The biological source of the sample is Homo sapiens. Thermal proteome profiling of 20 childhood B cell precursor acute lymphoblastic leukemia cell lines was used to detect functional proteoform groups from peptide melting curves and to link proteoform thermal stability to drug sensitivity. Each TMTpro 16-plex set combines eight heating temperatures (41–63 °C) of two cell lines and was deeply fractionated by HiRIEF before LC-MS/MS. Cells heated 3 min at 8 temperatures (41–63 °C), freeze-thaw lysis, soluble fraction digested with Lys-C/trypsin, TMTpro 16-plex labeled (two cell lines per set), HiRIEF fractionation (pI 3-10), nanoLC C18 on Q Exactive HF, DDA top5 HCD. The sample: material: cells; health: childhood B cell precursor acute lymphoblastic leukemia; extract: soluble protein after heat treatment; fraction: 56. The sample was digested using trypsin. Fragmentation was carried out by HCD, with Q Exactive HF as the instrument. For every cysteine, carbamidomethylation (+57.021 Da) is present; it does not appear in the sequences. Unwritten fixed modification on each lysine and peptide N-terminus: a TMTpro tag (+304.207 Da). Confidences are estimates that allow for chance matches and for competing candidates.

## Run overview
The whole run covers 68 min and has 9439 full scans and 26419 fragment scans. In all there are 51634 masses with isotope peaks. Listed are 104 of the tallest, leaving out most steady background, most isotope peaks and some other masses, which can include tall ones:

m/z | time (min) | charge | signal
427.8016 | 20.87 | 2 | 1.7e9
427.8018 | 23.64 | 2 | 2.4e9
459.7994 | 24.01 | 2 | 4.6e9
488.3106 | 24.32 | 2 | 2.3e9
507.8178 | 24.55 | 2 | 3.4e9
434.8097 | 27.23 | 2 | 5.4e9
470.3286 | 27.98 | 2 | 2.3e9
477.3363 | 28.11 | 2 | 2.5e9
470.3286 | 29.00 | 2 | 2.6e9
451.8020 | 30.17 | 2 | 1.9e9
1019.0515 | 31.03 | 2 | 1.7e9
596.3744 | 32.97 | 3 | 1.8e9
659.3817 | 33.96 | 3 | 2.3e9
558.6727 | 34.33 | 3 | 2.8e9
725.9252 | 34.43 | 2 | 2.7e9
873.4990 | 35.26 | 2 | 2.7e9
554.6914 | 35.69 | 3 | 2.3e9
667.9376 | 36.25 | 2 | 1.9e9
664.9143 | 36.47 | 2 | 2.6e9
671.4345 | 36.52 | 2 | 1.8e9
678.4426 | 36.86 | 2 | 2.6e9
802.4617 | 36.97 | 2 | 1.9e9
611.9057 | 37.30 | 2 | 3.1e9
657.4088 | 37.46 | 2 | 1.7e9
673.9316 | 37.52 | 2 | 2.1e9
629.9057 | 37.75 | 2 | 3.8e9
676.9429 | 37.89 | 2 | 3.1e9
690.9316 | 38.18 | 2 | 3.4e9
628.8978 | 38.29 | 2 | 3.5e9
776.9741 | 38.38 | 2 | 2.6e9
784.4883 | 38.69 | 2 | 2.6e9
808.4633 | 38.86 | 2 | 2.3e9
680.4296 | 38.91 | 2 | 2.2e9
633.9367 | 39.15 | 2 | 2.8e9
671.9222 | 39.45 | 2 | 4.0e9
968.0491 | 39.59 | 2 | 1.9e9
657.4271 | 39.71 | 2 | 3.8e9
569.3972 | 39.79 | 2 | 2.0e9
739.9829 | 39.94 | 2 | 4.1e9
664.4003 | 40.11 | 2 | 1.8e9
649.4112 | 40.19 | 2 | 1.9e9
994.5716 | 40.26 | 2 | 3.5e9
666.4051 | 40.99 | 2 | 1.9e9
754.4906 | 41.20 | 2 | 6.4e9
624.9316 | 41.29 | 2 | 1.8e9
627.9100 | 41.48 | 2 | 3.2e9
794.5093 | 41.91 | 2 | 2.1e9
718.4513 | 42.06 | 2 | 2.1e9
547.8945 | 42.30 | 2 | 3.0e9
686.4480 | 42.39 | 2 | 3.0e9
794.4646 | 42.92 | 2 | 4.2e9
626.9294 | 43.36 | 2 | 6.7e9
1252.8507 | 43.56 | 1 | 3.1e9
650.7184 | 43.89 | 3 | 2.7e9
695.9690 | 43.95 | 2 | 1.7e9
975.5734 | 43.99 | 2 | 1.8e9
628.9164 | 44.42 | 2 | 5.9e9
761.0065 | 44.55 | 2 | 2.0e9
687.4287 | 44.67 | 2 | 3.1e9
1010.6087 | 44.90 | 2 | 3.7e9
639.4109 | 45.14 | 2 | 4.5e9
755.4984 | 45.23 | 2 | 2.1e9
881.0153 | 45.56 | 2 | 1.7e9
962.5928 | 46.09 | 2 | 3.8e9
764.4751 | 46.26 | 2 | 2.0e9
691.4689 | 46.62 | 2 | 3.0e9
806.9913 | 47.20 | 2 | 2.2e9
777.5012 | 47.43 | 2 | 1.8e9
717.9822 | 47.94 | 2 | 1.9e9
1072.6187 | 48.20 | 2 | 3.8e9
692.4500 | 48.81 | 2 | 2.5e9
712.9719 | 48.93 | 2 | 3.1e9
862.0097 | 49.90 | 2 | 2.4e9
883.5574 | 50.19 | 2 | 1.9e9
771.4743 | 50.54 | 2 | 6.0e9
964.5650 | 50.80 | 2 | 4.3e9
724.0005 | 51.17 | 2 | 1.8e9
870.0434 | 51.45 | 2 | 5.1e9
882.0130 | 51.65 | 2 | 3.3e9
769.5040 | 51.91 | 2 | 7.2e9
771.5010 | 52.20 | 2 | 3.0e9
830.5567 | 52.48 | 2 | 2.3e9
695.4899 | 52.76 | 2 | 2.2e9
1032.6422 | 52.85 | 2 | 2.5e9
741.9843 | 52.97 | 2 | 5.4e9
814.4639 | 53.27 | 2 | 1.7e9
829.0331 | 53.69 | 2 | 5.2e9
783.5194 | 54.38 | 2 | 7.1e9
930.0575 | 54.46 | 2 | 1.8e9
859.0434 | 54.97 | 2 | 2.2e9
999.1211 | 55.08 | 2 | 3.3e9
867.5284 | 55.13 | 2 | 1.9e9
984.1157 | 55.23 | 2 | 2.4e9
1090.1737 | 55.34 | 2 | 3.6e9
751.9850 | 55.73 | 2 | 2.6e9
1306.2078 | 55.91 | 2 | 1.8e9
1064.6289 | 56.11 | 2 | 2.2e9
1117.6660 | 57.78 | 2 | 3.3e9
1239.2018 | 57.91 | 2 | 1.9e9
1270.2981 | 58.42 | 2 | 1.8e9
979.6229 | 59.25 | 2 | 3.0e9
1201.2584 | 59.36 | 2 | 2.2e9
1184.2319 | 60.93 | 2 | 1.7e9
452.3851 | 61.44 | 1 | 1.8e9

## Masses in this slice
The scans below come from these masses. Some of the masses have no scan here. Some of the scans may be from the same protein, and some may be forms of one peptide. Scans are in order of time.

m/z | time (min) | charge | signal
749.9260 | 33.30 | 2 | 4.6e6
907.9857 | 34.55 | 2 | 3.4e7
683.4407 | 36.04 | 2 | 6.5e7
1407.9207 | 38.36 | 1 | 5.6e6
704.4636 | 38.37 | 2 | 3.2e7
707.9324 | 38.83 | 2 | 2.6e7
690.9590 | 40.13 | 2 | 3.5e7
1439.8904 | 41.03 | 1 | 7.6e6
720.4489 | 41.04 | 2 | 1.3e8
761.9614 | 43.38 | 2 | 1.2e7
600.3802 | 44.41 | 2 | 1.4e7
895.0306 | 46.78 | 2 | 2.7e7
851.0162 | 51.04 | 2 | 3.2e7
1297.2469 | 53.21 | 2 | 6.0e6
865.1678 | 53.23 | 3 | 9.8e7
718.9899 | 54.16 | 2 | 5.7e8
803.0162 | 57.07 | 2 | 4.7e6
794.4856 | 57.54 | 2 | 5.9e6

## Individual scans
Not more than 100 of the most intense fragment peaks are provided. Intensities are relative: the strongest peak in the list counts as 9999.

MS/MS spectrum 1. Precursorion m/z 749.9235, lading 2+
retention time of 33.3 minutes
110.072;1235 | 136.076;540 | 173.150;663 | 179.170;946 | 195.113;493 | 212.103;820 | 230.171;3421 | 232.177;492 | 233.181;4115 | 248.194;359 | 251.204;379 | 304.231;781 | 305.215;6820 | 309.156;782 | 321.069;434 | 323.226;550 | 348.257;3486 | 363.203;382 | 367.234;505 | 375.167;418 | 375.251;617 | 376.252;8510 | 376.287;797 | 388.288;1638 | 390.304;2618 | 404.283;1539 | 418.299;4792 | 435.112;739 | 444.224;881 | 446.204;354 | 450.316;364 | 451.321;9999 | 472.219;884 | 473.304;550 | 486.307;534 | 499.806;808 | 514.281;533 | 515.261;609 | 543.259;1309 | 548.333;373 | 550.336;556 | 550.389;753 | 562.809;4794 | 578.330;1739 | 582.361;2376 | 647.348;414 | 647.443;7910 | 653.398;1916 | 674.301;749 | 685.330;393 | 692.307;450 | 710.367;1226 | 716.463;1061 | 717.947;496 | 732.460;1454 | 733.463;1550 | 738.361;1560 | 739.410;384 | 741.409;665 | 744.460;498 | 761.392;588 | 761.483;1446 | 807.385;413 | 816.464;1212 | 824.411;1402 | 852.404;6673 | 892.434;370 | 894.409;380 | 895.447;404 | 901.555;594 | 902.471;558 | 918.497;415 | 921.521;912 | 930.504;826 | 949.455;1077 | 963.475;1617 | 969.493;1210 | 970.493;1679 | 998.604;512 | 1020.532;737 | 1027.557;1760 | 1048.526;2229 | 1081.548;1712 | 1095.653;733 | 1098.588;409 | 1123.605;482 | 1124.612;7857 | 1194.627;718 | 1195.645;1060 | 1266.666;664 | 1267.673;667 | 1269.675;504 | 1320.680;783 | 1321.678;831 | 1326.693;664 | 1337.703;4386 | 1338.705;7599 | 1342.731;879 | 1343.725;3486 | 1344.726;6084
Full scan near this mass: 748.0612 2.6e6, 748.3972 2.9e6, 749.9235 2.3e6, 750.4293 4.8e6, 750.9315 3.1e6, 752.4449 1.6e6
Candidates:
1) LCCNPVK (near certain)
From: NAD-dependent protein deacetylase sirtuin-1 (SIRT1, Q96EB6)
What each peak is: 451.32 y1; 647.44 y3; 305.22 whole tag; 852.40 b4; 418.30 b1; 390.30 a1; 1048.53 b6; 578.33 b2; 1081.55 y6; 738.36 b3; 761.48 y4; 824.41 a4; 710.37 a3; 949.46 b5; 921.52 y5; 550.39 y2; 435.11 internal-CCN; 1020.53 a6; 741.41 precursor-17^2+; 550.34 a2; 744.46 y4-17
Further peaks fit a co-eluting peptide: APPNYAMK, charge 2, m/z 750.43; its peaks: 473.30 b2; 582.36 y2; 653.40 y3; 816.46 y4; 918.50 b6; 930.50 y5; 1027.56 y6; 1124.61 y7

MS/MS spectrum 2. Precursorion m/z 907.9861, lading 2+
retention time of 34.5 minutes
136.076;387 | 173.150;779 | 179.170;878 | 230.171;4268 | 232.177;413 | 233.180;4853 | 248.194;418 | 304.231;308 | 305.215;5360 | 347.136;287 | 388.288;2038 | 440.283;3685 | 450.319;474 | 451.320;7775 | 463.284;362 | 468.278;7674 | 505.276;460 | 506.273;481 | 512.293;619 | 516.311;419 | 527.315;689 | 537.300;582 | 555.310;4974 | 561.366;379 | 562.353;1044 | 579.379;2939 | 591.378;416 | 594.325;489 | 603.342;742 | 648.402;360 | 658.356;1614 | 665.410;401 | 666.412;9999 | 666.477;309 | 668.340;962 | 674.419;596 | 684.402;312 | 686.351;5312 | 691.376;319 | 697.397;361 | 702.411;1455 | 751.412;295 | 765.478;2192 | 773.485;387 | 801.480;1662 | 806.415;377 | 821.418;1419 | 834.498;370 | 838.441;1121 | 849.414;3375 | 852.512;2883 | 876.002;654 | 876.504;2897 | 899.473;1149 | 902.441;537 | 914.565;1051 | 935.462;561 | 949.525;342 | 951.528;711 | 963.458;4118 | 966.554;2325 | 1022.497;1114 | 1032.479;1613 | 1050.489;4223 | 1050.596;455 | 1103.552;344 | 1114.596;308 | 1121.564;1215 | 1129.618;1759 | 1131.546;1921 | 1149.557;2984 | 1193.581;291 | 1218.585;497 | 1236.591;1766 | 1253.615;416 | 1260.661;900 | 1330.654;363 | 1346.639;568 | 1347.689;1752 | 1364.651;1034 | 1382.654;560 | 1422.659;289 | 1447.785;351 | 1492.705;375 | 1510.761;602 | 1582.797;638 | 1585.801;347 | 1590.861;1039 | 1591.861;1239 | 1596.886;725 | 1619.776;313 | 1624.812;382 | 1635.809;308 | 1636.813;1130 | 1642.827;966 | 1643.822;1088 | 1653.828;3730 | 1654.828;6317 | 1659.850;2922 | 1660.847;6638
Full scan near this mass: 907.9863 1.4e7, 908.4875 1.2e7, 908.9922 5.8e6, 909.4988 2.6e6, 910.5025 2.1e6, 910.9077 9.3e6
Candidates:
1) YSMYNSVSQK (near certain)
From: Cap-specific mRNA (nucleoside-2'-O-)-methyltransferase 1 (CMTR1, Q8N1G2)
What each peak is: 666.41 y3; 451.32 y1; 468.28 b1; 305.22 whole tag; 686.35 b3; 555.31 b2; 1050.49 b6; 963.46 b5; 440.28 a1; 849.41 b4; 1149.56 b7; 579.38 y2; 852.51 y5; 966.55 y6; 765.48 y4; 1131.55 b7-18; 1236.59 b8; 1129.62 y7; 1347.69 y9; 658.36 a3; 1032.48 b6-18; 821.42 a4; 1121.56 a7; 899.47 precursor-17^2+; 1022.50 a6; 562.35 y2-17; 1364.65 b9; 668.34 b3-18; 1260.66 y8; 527.32 a2; 537.30 b2-18; 1346.64 b9-18; 935.46 a5; 1218.59 b8-18; 136.08 immonium Y; 561.37 y2-18; 834.50 y5-18; 1330.65 y9-17; 648.40 y3-18; 949.53 y6-17

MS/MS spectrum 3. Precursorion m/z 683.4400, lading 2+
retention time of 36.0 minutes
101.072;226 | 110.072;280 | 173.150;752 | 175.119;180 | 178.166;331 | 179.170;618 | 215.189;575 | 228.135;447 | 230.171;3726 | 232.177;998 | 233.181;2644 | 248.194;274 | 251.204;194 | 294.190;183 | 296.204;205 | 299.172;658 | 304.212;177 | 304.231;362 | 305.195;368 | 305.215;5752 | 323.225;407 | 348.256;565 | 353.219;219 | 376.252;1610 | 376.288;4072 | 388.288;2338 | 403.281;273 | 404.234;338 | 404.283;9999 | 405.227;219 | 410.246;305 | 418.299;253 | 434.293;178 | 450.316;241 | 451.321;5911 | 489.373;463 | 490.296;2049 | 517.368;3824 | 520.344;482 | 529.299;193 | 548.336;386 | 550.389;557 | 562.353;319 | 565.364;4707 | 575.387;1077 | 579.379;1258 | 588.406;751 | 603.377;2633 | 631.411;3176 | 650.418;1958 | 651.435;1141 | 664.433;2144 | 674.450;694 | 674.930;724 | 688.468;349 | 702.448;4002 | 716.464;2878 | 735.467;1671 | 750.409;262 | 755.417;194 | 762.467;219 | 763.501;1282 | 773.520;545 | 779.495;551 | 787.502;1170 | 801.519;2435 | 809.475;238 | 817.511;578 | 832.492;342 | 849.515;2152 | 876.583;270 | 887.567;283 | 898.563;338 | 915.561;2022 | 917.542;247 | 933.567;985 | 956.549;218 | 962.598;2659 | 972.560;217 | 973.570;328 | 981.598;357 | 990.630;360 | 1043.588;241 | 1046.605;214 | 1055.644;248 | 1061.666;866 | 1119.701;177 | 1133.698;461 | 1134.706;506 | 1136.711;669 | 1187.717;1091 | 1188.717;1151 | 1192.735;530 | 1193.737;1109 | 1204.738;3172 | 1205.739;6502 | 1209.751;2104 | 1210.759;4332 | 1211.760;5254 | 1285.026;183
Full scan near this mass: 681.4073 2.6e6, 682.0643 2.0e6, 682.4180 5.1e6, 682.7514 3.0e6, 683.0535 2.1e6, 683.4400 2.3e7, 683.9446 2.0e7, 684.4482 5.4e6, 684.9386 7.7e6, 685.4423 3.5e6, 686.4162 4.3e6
Candidates:
1) VLGQVNK (toss-up)
From: Complement C5 (C5, P01031), if the peptide is right
What each peak is: 404.28 b1; 451.32 y1; 305.22 whole tag; 565.36 y2; 376.29 a1; 702.45 b4; 517.37 b2; 962.60 y6; 801.52 b5; 849.52 y5; 664.43 y3; 915.56 b6; 674.93 precursor-17^2+; 674.45 a4; 299.17 internal-LGQ; 773.52 a5; 489.37 a2; 548.34 y2-17; 832.49 y5-17; 887.57 a6; 101.07 immonium Q; 434.29 y1-17

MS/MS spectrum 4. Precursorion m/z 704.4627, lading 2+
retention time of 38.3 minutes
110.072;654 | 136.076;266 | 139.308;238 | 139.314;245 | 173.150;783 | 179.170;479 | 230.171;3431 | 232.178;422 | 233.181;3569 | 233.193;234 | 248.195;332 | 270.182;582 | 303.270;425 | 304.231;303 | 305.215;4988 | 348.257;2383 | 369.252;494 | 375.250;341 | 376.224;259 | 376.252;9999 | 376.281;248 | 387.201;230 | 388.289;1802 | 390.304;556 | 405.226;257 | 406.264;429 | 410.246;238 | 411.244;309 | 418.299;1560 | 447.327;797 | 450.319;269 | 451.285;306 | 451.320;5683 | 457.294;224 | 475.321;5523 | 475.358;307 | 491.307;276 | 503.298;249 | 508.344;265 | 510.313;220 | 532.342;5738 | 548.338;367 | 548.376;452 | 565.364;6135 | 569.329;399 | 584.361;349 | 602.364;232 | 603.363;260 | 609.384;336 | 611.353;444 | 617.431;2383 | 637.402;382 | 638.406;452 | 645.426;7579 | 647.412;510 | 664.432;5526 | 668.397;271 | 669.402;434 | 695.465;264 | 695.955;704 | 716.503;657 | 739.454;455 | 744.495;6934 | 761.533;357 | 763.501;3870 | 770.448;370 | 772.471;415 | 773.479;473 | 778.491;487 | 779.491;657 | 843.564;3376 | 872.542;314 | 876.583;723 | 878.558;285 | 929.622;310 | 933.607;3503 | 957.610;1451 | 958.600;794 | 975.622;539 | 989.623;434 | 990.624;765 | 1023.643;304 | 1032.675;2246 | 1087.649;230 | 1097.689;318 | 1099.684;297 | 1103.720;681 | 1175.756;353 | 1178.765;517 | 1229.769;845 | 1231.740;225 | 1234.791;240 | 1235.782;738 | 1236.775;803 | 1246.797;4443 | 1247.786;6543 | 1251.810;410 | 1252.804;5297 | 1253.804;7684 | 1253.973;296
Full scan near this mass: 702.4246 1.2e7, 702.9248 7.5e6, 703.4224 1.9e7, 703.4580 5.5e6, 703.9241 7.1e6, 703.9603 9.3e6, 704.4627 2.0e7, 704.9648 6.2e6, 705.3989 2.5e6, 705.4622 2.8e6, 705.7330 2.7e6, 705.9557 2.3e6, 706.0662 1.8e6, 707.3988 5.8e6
Candidates:
1) AVGIVVNK (near certain)
From: Large ribosomal subunit protein eL21 (RPL21, P46778)
What each peak is: 376.25 b1; 645.43 b4; 744.50 b5; 565.36 y2; 532.34 b3; 451.32 y1; 664.43 y3; 475.32 b2; 305.22 whole tag; 763.50 y4; 933.61 y6; 843.56 b6; 348.26 a1; 617.43 a4; 1032.68 y7; 957.61 b7; 447.33 a2; 876.58 y5; 695.96 precursor-17^2+; 716.50 a5; 270.18 internal-VGI; 647.41 y3-17; 369.25 internal-VGIV; 548.34 y2-17; 695.47 precursor-18^2+

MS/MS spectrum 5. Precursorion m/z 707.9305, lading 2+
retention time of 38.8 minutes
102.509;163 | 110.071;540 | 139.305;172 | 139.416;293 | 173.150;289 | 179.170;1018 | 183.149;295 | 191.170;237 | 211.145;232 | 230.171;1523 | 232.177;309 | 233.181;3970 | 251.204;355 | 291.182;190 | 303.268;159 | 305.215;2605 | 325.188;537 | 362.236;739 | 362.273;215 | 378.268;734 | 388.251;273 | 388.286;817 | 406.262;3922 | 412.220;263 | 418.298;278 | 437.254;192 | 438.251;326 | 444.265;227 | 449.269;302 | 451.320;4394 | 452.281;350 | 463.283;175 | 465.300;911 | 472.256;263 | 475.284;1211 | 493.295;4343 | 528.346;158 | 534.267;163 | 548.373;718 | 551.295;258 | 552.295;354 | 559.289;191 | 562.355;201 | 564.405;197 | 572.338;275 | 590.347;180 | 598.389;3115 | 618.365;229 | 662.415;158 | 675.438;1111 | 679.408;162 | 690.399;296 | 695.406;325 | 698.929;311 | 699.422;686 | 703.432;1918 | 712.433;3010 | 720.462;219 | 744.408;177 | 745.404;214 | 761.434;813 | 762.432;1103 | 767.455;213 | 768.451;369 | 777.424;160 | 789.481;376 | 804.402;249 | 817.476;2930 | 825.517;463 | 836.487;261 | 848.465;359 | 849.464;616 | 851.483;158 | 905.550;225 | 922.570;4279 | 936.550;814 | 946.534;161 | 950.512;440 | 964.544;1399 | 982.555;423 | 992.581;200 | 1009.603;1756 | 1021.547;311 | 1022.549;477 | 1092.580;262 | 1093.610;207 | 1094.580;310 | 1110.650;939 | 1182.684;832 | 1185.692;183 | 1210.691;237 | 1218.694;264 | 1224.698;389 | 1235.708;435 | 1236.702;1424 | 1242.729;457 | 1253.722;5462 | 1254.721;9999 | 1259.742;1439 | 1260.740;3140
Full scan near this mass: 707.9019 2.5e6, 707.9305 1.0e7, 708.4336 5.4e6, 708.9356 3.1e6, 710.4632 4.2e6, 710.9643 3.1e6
Candidates:
1) TSPLNFK (near certain)
From: Tyrosine-protein kinase BTK (BTK, Q06187)
What each peak is: 451.32 y1; 493.30 b2; 922.57 y5; 406.26 b1; 598.39 y2; 712.43 y3; 817.48 b5; 305.22 whole tag; 703.43 b4; 1009.60 y6; 964.54 b6; 475.28 b2-18; 675.44 a4; 465.30 a2; 936.55 a6; 378.27 a1; 699.42 precursor-17^2+; 325.19 internal-PLN; 825.52 y4; 789.48 a5; 695.41 y3-17; 698.93 precursor-18^2+; 183.15 internal-PL-28; 572.34 b3-18; 472.26 internal-PLNF; 412.22 internal-SPLN; 211.15 internal-PL; 905.55 y5-17; 562.36 a3; 992.58 y6-17; 590.35 b3; 946.53 b6-18

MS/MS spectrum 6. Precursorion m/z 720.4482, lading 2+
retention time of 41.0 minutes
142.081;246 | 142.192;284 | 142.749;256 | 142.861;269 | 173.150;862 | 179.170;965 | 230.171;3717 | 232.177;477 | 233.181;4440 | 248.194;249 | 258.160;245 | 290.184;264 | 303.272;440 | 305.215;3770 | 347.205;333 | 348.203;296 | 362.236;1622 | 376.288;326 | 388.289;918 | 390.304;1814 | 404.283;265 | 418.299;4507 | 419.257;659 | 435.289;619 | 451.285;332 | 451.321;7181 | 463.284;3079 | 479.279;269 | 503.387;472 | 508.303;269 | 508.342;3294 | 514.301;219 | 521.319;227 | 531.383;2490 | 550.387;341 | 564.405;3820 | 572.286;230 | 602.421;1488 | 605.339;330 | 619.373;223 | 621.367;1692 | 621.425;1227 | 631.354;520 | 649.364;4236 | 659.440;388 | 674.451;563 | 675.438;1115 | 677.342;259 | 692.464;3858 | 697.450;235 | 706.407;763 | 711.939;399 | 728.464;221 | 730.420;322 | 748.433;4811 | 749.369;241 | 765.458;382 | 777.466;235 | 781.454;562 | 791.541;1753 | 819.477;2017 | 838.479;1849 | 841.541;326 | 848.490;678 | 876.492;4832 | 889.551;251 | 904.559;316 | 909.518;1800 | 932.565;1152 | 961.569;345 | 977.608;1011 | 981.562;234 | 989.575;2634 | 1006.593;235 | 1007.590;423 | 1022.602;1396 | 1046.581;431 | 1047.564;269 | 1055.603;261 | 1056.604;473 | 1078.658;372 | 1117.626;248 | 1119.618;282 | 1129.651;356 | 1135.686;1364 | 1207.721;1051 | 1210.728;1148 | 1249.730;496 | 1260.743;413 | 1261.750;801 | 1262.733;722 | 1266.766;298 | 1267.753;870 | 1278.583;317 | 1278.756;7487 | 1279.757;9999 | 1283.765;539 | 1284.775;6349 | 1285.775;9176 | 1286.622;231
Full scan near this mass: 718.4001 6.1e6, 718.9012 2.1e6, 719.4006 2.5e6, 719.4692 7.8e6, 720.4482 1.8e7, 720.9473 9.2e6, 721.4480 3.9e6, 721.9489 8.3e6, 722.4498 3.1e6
Candidates:
1) GTWVQLK (near certain)
From: Large ribosomal subunit protein eL21 (RPL21, P46778)
What each peak is: 451.32 y1; 876.49 b5; 748.43 b4; 649.36 b3; 692.46 y3; 564.41 y2; 305.22 whole tag; 463.28 b2; 989.58 b6; 621.37 a3; 362.24 b1; 675.44 y3-17; 977.61 y5; 435.29 a2; 674.45 y3-18; 631.35 b3-18; 711.94 precursor-17^2+; 1078.66 y6; 730.42 b4-18

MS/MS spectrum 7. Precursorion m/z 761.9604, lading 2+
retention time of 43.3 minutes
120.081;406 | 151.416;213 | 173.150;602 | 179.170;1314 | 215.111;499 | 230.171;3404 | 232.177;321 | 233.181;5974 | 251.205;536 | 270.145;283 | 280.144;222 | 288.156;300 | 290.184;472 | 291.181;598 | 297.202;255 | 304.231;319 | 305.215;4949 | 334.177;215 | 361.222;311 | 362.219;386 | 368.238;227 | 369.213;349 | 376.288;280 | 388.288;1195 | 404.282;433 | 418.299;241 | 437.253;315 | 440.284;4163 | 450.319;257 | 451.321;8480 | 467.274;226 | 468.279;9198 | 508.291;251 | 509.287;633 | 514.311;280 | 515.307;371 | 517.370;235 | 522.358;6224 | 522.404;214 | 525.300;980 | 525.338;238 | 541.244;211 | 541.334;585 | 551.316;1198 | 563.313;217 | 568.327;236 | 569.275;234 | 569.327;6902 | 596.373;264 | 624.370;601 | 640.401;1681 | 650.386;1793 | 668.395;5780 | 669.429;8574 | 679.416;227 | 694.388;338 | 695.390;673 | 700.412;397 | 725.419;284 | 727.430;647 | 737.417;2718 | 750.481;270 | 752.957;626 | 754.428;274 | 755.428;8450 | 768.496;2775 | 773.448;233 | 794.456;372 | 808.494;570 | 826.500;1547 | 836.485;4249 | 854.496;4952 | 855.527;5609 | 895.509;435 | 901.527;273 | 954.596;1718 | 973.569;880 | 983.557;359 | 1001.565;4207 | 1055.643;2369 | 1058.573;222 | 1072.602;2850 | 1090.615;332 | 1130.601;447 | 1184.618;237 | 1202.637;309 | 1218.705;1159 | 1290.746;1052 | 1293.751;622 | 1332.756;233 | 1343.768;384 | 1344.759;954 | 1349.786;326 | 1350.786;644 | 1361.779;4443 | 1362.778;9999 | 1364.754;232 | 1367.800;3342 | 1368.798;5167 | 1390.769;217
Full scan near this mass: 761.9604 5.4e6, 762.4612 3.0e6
Candidates:
1) YTVSVFAK (near certain)
From: Tyrosine-protein kinase BTK (BTK, Q06187)
What each peak is: 468.28 b1; 669.43 y3; 451.32 y1; 755.43 b4; 569.33 b2; 522.36 y2; 668.40 b3; 855.53 y5; 854.50 b5; 305.22 whole tag; 836.49 b5-18; 1001.57 b6; 440.28 a1; 1072.60 b7; 768.50 y4; 737.42 b4-18; 1055.64 y7; 650.39 b3-18; 954.60 y6; 640.40 a3; 826.50 a5; 551.32 b2-18; 973.57 a6; 727.43 a4; 752.96 precursor-18^2+; 541.33 a2; 120.08 immonium F; 983.56 b6-18; 288.16 internal-TVS; 270.15 internal-TVS-18; 750.48 y4-18; 334.18 internal-SVF

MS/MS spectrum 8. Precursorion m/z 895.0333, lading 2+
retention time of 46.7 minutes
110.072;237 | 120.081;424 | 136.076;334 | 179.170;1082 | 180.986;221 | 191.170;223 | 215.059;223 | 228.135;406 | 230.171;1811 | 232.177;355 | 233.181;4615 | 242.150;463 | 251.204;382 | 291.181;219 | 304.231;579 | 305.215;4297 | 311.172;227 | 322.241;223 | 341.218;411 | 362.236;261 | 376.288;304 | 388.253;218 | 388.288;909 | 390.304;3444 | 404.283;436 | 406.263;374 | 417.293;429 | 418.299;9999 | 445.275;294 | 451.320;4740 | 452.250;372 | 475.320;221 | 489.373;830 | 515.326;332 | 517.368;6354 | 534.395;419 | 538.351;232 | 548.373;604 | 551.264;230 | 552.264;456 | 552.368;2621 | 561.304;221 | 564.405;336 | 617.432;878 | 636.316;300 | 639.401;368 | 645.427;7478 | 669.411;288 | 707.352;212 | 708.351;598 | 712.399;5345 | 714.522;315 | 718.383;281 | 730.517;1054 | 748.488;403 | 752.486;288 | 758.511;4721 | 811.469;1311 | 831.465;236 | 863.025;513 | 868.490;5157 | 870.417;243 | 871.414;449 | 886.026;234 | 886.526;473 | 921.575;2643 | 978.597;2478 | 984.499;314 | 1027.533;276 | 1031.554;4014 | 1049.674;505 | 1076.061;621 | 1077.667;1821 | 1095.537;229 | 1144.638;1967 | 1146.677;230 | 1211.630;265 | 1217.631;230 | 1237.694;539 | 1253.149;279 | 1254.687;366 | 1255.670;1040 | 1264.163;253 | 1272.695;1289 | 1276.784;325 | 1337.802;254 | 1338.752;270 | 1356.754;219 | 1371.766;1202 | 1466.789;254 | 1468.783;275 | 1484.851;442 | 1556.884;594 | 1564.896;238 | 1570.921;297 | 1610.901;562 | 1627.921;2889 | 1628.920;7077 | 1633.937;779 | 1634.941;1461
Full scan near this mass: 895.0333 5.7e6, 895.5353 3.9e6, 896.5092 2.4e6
Candidates:
1) LVQLYGVCTK (near certain)
From: Tyrosine-protein kinase BTK (BTK, Q06187)
What each peak is: 418.30 b1; 645.43 b3; 517.37 b2; 712.40 y3; 868.49 y5; 451.32 y1; 758.51 b4; 305.22 whole tag; 1031.55 y6; 390.30 a1; 921.58 b5; 552.37 y2; 978.60 b6; 1144.64 y7; 1077.67 b7; 811.47 y4; 1272.70 y8; 1371.77 y9; 730.52 a4; 1255.67 y8-17; 617.43 a3; 489.37 a2; 1237.69 b8; 1049.67 a7; 886.53 precursor-17^2+; 242.15 internal-QL; 341.22 internal-VQL; 228.14 internal-VQ; 1254.69 y8-18; 136.08 immonium Y; 1338.75 b9; 886.03 precursor-18^2+

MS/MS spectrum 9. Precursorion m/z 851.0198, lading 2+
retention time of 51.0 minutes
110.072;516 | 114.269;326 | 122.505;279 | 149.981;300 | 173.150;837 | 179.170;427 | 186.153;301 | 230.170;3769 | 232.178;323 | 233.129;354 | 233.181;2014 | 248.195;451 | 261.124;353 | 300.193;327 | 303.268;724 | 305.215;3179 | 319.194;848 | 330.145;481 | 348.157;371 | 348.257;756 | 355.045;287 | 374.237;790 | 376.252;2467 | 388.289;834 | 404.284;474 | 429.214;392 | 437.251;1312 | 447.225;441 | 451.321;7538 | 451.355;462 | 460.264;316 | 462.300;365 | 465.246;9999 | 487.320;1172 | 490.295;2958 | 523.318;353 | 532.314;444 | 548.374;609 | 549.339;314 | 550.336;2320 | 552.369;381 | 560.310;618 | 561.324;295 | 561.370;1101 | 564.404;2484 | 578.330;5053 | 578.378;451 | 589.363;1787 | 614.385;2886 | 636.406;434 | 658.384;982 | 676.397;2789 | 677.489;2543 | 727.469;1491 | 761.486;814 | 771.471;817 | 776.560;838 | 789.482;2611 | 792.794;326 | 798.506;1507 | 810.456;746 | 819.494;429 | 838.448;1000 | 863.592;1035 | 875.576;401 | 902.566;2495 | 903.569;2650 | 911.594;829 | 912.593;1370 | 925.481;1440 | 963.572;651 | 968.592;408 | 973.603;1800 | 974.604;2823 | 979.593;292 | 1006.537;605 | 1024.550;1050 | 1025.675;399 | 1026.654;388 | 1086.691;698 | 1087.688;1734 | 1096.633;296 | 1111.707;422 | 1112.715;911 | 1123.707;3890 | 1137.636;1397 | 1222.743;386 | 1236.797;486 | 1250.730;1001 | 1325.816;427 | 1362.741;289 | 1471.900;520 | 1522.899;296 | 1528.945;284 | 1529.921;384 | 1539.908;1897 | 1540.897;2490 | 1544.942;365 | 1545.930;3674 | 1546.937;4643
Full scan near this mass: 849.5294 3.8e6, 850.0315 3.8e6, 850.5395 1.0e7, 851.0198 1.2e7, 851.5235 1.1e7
Candidates:
1) CIPYSVLLK (near certain)
From: COP9 signalosome complex subunit 7b (COPS7B, Q9H9Q2)
What each peak is: 465.25 b1; 451.32 y1; 578.33 b2; 1123.71 y7; 305.22 whole tag; 677.49 y3; 564.40 y2; 550.34 a2; 925.48 b5; 1137.64 b7; 437.25 a1; 1024.55 b6; 863.59 y5; 838.45 b4; 776.56 y4; 810.46 a4; 560.31 internal-PYSVL; 1006.54 b6-18; 1236.80 y8; 330.15 internal-PYS-18; 447.23 internal-PYSV; 1026.65 y6; 348.16 internal-PYS; 300.19 internal-SVL

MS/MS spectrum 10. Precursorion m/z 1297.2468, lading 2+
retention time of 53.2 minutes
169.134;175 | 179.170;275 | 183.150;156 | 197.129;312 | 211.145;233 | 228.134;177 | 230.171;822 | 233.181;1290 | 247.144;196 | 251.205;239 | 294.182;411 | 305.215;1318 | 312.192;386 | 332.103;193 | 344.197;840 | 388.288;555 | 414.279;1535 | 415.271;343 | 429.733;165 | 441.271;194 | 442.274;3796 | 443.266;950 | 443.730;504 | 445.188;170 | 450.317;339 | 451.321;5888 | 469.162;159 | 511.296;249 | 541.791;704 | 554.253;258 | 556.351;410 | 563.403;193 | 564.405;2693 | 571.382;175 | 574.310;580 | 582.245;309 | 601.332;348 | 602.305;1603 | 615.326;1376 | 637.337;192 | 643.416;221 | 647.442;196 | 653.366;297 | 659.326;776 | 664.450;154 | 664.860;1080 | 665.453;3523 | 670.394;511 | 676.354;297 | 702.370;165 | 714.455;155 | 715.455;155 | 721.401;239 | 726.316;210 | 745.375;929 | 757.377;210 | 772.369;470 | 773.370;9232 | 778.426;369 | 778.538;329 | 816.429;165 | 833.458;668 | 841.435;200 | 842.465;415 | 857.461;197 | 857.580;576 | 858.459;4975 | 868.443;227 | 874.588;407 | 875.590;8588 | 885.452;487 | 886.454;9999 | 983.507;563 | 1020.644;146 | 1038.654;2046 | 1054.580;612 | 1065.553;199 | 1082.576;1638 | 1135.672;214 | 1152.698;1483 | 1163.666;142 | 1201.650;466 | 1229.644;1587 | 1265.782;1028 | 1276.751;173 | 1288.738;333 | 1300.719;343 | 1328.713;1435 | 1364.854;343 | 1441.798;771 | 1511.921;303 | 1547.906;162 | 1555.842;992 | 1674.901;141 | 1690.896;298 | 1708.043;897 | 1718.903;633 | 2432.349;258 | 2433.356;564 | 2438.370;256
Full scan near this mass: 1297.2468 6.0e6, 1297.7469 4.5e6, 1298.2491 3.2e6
Candidates:
1) HCGNIPVFVINYPLTLK (near certain)
From: Asparaginyl-tRNA synthetase (NARS2, Q96I59)
What each peak is: 886.45 b5; 773.37 b4; 875.59 y5; 451.32 y1; 858.46 a5; 442.27 b1; 665.45 y3; 564.41 y2; 1038.65 y6; 1082.58 b7; 602.31 b2; 1229.64 b8; 414.28 a1; 1152.70 y7; 1328.71 b9; 615.33 b8^2+; 305.22 whole tag; 664.86 b9^2+; 1265.78 y8; 1555.84 b11; 443.27 internal-PVFV; 745.38 a4; 1708.04 y12; 344.20 internal-PVF; 659.33 b3; 1441.80 b10; 1718.90 b12; 1054.58 a7; 574.31 a2; 857.58 y5-18; 983.51 b6; 670.39 internal-PVFVIN; 1201.65 a8; 294.18 internal-PLT-18; 556.35 internal-PVFVI; 312.19 internal-PLT; 778.43 b11^2+; 1300.72 a9; 1364.85 y9; 1288.74 precursor-17^2+; 778.54 y4; 197.13 internal-PV; 1511.92 y10; 721.40 b10^2+; 211.15 internal-IP; 868.44 b5-18; 1135.67 y7-17; 1065.55 b7-17; 247.14 internal-VF; 647.44 y3-18; 332.10 internal-CGN; 228.13 internal-NI; 169.13 internal-PV-28; 445.19 internal-CGNI; 183.15 internal-IP-28; 1020.64 y6-18

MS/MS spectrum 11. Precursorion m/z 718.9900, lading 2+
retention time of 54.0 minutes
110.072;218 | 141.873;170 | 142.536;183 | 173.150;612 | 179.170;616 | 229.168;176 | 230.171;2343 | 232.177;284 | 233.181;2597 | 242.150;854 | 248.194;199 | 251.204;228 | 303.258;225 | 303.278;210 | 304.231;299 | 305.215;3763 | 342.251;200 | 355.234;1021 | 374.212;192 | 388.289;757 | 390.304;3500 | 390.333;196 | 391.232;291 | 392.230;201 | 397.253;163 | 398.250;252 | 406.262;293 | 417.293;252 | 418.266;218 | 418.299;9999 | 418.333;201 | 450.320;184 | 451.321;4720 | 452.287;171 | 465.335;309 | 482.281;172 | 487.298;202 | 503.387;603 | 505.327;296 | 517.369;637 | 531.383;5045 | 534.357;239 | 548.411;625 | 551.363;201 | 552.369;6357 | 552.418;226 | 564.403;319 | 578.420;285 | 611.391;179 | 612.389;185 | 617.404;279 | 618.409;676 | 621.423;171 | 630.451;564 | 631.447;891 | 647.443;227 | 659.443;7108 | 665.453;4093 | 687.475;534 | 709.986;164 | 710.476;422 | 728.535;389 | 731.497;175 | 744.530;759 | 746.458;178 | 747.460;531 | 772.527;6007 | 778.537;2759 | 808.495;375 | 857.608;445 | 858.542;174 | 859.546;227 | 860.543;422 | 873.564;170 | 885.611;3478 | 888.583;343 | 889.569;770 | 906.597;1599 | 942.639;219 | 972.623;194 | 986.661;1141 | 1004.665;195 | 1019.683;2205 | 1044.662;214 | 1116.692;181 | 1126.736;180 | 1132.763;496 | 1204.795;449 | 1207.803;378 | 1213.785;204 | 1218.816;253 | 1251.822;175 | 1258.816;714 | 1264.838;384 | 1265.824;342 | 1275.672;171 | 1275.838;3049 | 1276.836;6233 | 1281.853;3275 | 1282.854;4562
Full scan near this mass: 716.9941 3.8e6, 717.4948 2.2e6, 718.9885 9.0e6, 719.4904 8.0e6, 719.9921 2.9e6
Candidates:
1) LLQLITK (near certain)
From: Dynamin-1-like protein (DNM1L, O00429)
What each peak is: 418.30 b1; 659.44 b3; 552.37 y2; 772.53 b4; 531.38 b2; 451.32 y1; 665.45 y3; 305.22 whole tag; 390.30 a1; 885.61 b5; 778.54 y4; 1019.68 y6; 906.60 y5; 986.66 b6; 355.23 internal-LQL; 631.45 a3; 242.15 internal-LQ; 889.57 y5-17; 744.53 a4; 503.39 a2; 710.48 precursor-17^2+; 888.58 y5-18; 534.36 y2-18; 647.44 y3-18; 709.99 precursor-18^2+

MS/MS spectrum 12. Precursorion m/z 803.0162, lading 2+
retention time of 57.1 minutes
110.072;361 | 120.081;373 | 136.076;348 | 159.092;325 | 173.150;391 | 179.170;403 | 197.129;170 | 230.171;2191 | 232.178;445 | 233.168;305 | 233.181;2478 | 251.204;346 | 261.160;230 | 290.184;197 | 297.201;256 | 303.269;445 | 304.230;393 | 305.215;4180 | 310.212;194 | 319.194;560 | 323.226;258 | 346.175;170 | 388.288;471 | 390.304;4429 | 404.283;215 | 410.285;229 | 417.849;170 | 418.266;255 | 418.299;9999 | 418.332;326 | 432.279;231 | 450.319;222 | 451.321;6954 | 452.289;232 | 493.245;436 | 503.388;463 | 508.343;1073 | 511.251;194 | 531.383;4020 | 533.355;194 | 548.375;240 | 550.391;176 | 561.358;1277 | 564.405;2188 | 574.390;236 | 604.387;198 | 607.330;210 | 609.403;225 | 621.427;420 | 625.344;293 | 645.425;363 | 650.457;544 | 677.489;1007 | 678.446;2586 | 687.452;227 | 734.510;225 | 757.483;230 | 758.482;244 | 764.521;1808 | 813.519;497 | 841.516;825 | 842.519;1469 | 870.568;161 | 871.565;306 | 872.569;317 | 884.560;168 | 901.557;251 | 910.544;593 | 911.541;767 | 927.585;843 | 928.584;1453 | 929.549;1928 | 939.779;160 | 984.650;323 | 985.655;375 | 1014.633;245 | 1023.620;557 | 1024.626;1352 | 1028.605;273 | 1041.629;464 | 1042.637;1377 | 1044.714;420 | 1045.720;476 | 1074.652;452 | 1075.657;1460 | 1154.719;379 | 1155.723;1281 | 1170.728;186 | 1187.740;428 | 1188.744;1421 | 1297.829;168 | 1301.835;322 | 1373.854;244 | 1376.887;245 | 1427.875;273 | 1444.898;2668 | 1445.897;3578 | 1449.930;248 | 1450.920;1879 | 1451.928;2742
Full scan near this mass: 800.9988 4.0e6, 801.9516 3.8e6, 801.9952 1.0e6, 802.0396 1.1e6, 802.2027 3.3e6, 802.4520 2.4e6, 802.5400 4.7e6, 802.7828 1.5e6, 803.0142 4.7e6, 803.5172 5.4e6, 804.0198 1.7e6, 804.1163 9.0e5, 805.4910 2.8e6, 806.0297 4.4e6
Candidates:
1) IIFYSLIK (near certain)
From: ATP-dependent RNA helicase SUPV3L1, mitochondrial (SUPV3L1, Q8IYB8)
What each peak is: 418.30 b1; 451.32 y1; 390.30 a1; 305.22 whole tag; 531.38 b2; 678.45 b3; 564.41 y2; 764.52 y4; 677.49 y3; 927.59 y5; 841.52 b4; 910.54 b5-18; 1023.62 b6-18; 650.46 a3; 813.52 a4; 1041.63 b6; 503.39 a2; 1074.65 y6; 1187.74 y7; 1154.72 b7; 120.08 immonium F; 136.08 immonium Y; 261.16 internal-IF

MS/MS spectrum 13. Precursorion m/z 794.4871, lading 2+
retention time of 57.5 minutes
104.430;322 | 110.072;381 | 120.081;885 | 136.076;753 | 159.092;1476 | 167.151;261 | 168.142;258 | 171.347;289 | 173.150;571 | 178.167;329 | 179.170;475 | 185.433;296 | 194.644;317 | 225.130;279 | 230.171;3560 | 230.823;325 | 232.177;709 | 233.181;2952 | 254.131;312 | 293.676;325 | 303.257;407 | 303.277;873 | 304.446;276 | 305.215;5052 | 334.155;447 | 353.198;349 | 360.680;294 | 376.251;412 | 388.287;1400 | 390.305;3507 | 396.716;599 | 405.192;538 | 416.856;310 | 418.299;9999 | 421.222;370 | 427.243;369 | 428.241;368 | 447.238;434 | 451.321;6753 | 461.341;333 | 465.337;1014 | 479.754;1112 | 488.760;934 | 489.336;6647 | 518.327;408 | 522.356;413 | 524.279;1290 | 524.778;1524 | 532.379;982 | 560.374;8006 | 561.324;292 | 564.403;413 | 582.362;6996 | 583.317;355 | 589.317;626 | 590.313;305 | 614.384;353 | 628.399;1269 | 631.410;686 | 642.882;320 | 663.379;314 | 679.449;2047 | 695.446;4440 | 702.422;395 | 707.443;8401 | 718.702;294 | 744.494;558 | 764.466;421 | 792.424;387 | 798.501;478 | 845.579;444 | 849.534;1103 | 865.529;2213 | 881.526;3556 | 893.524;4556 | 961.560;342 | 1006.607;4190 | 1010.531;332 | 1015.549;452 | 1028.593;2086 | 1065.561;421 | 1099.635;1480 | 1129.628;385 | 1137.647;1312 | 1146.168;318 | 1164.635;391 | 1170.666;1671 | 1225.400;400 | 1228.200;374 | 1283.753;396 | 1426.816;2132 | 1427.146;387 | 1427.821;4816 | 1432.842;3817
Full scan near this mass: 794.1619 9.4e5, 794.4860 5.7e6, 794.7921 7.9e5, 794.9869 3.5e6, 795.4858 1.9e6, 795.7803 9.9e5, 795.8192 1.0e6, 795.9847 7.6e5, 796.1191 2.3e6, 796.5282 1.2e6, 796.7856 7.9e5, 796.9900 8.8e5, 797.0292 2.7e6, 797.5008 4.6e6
Candidates:
1) LAAFWLMK (near certain)
From: Regulator of microtubule dynamics protein 1 (RMDN1, Q96DB5)
What each peak is: 418.30 b1; 707.44 b4; 560.37 b3; 582.36 y2; 451.32 y1; 489.34 b2; 305.22 whole tag; 893.52 b5; 695.45 y3; 1006.61 b6; 881.53 y4; 390.31 a1; 865.53 a5; 1028.59 y5; 679.45 a4; 1170.67 y7; 1099.64 y6; 159.09 immonium W; 1137.65 b7; 532.38 a3; 120.08 immonium F; 405.19 internal-AFW; 334.16 internal-FW; 447.24 internal-FWL; 461.34 a2

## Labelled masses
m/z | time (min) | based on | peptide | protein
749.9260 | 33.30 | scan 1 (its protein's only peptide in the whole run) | LCCNPVK | SIRT1 (rests on one peptide)
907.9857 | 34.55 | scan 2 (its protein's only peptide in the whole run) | YSMYNSVSQK | CMTR1 (rests on one peptide)
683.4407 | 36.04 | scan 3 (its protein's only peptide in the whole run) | VLGQVNK (only a guess) | C5, if the peptide is right (rests on one peptide)
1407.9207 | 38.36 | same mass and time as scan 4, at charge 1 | AVGIVVNK | RPL21
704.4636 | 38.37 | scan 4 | AVGIVVNK | RPL21
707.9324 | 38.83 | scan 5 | TSPLNFK | BTK
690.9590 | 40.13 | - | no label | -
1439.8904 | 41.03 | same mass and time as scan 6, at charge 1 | GTWVQLK | RPL21
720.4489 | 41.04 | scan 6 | GTWVQLK | RPL21
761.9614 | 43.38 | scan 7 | YTVSVFAK | BTK
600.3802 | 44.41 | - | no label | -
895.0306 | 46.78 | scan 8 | LVQLYGVCTK | BTK
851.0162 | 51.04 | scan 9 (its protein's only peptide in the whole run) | CIPYSVLLK | COPS7B (rests on one peptide)
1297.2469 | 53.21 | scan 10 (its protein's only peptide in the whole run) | HCGNIPVFVINYPLTLK | NARS2 (rests on one peptide)
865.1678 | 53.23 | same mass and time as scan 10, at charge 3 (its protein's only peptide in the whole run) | HCGNIPVFVINYPLTLK | NARS2 (rests on one peptide)
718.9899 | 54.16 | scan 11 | LLQLITK | DNM1L
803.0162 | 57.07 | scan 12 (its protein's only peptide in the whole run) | IIFYSLIK | SUPV3L1 (rests on one peptide)
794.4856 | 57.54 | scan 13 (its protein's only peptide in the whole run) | LAAFWLMK | RMDN1 (rests on one peptide)

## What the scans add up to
- Scans 4 and 6: 2 peptides of Large ribosomal subunit protein eL21 (RPL21, P46778). These scans cover residues 71-78 and 123-129 of its 160 residues.
- Scans 5, 7 and 8: 3 peptides of Tyrosine-protein kinase BTK (BTK, Q06187). These scans cover residues 20-26, 315-322 and 457-466 of its 659 residues.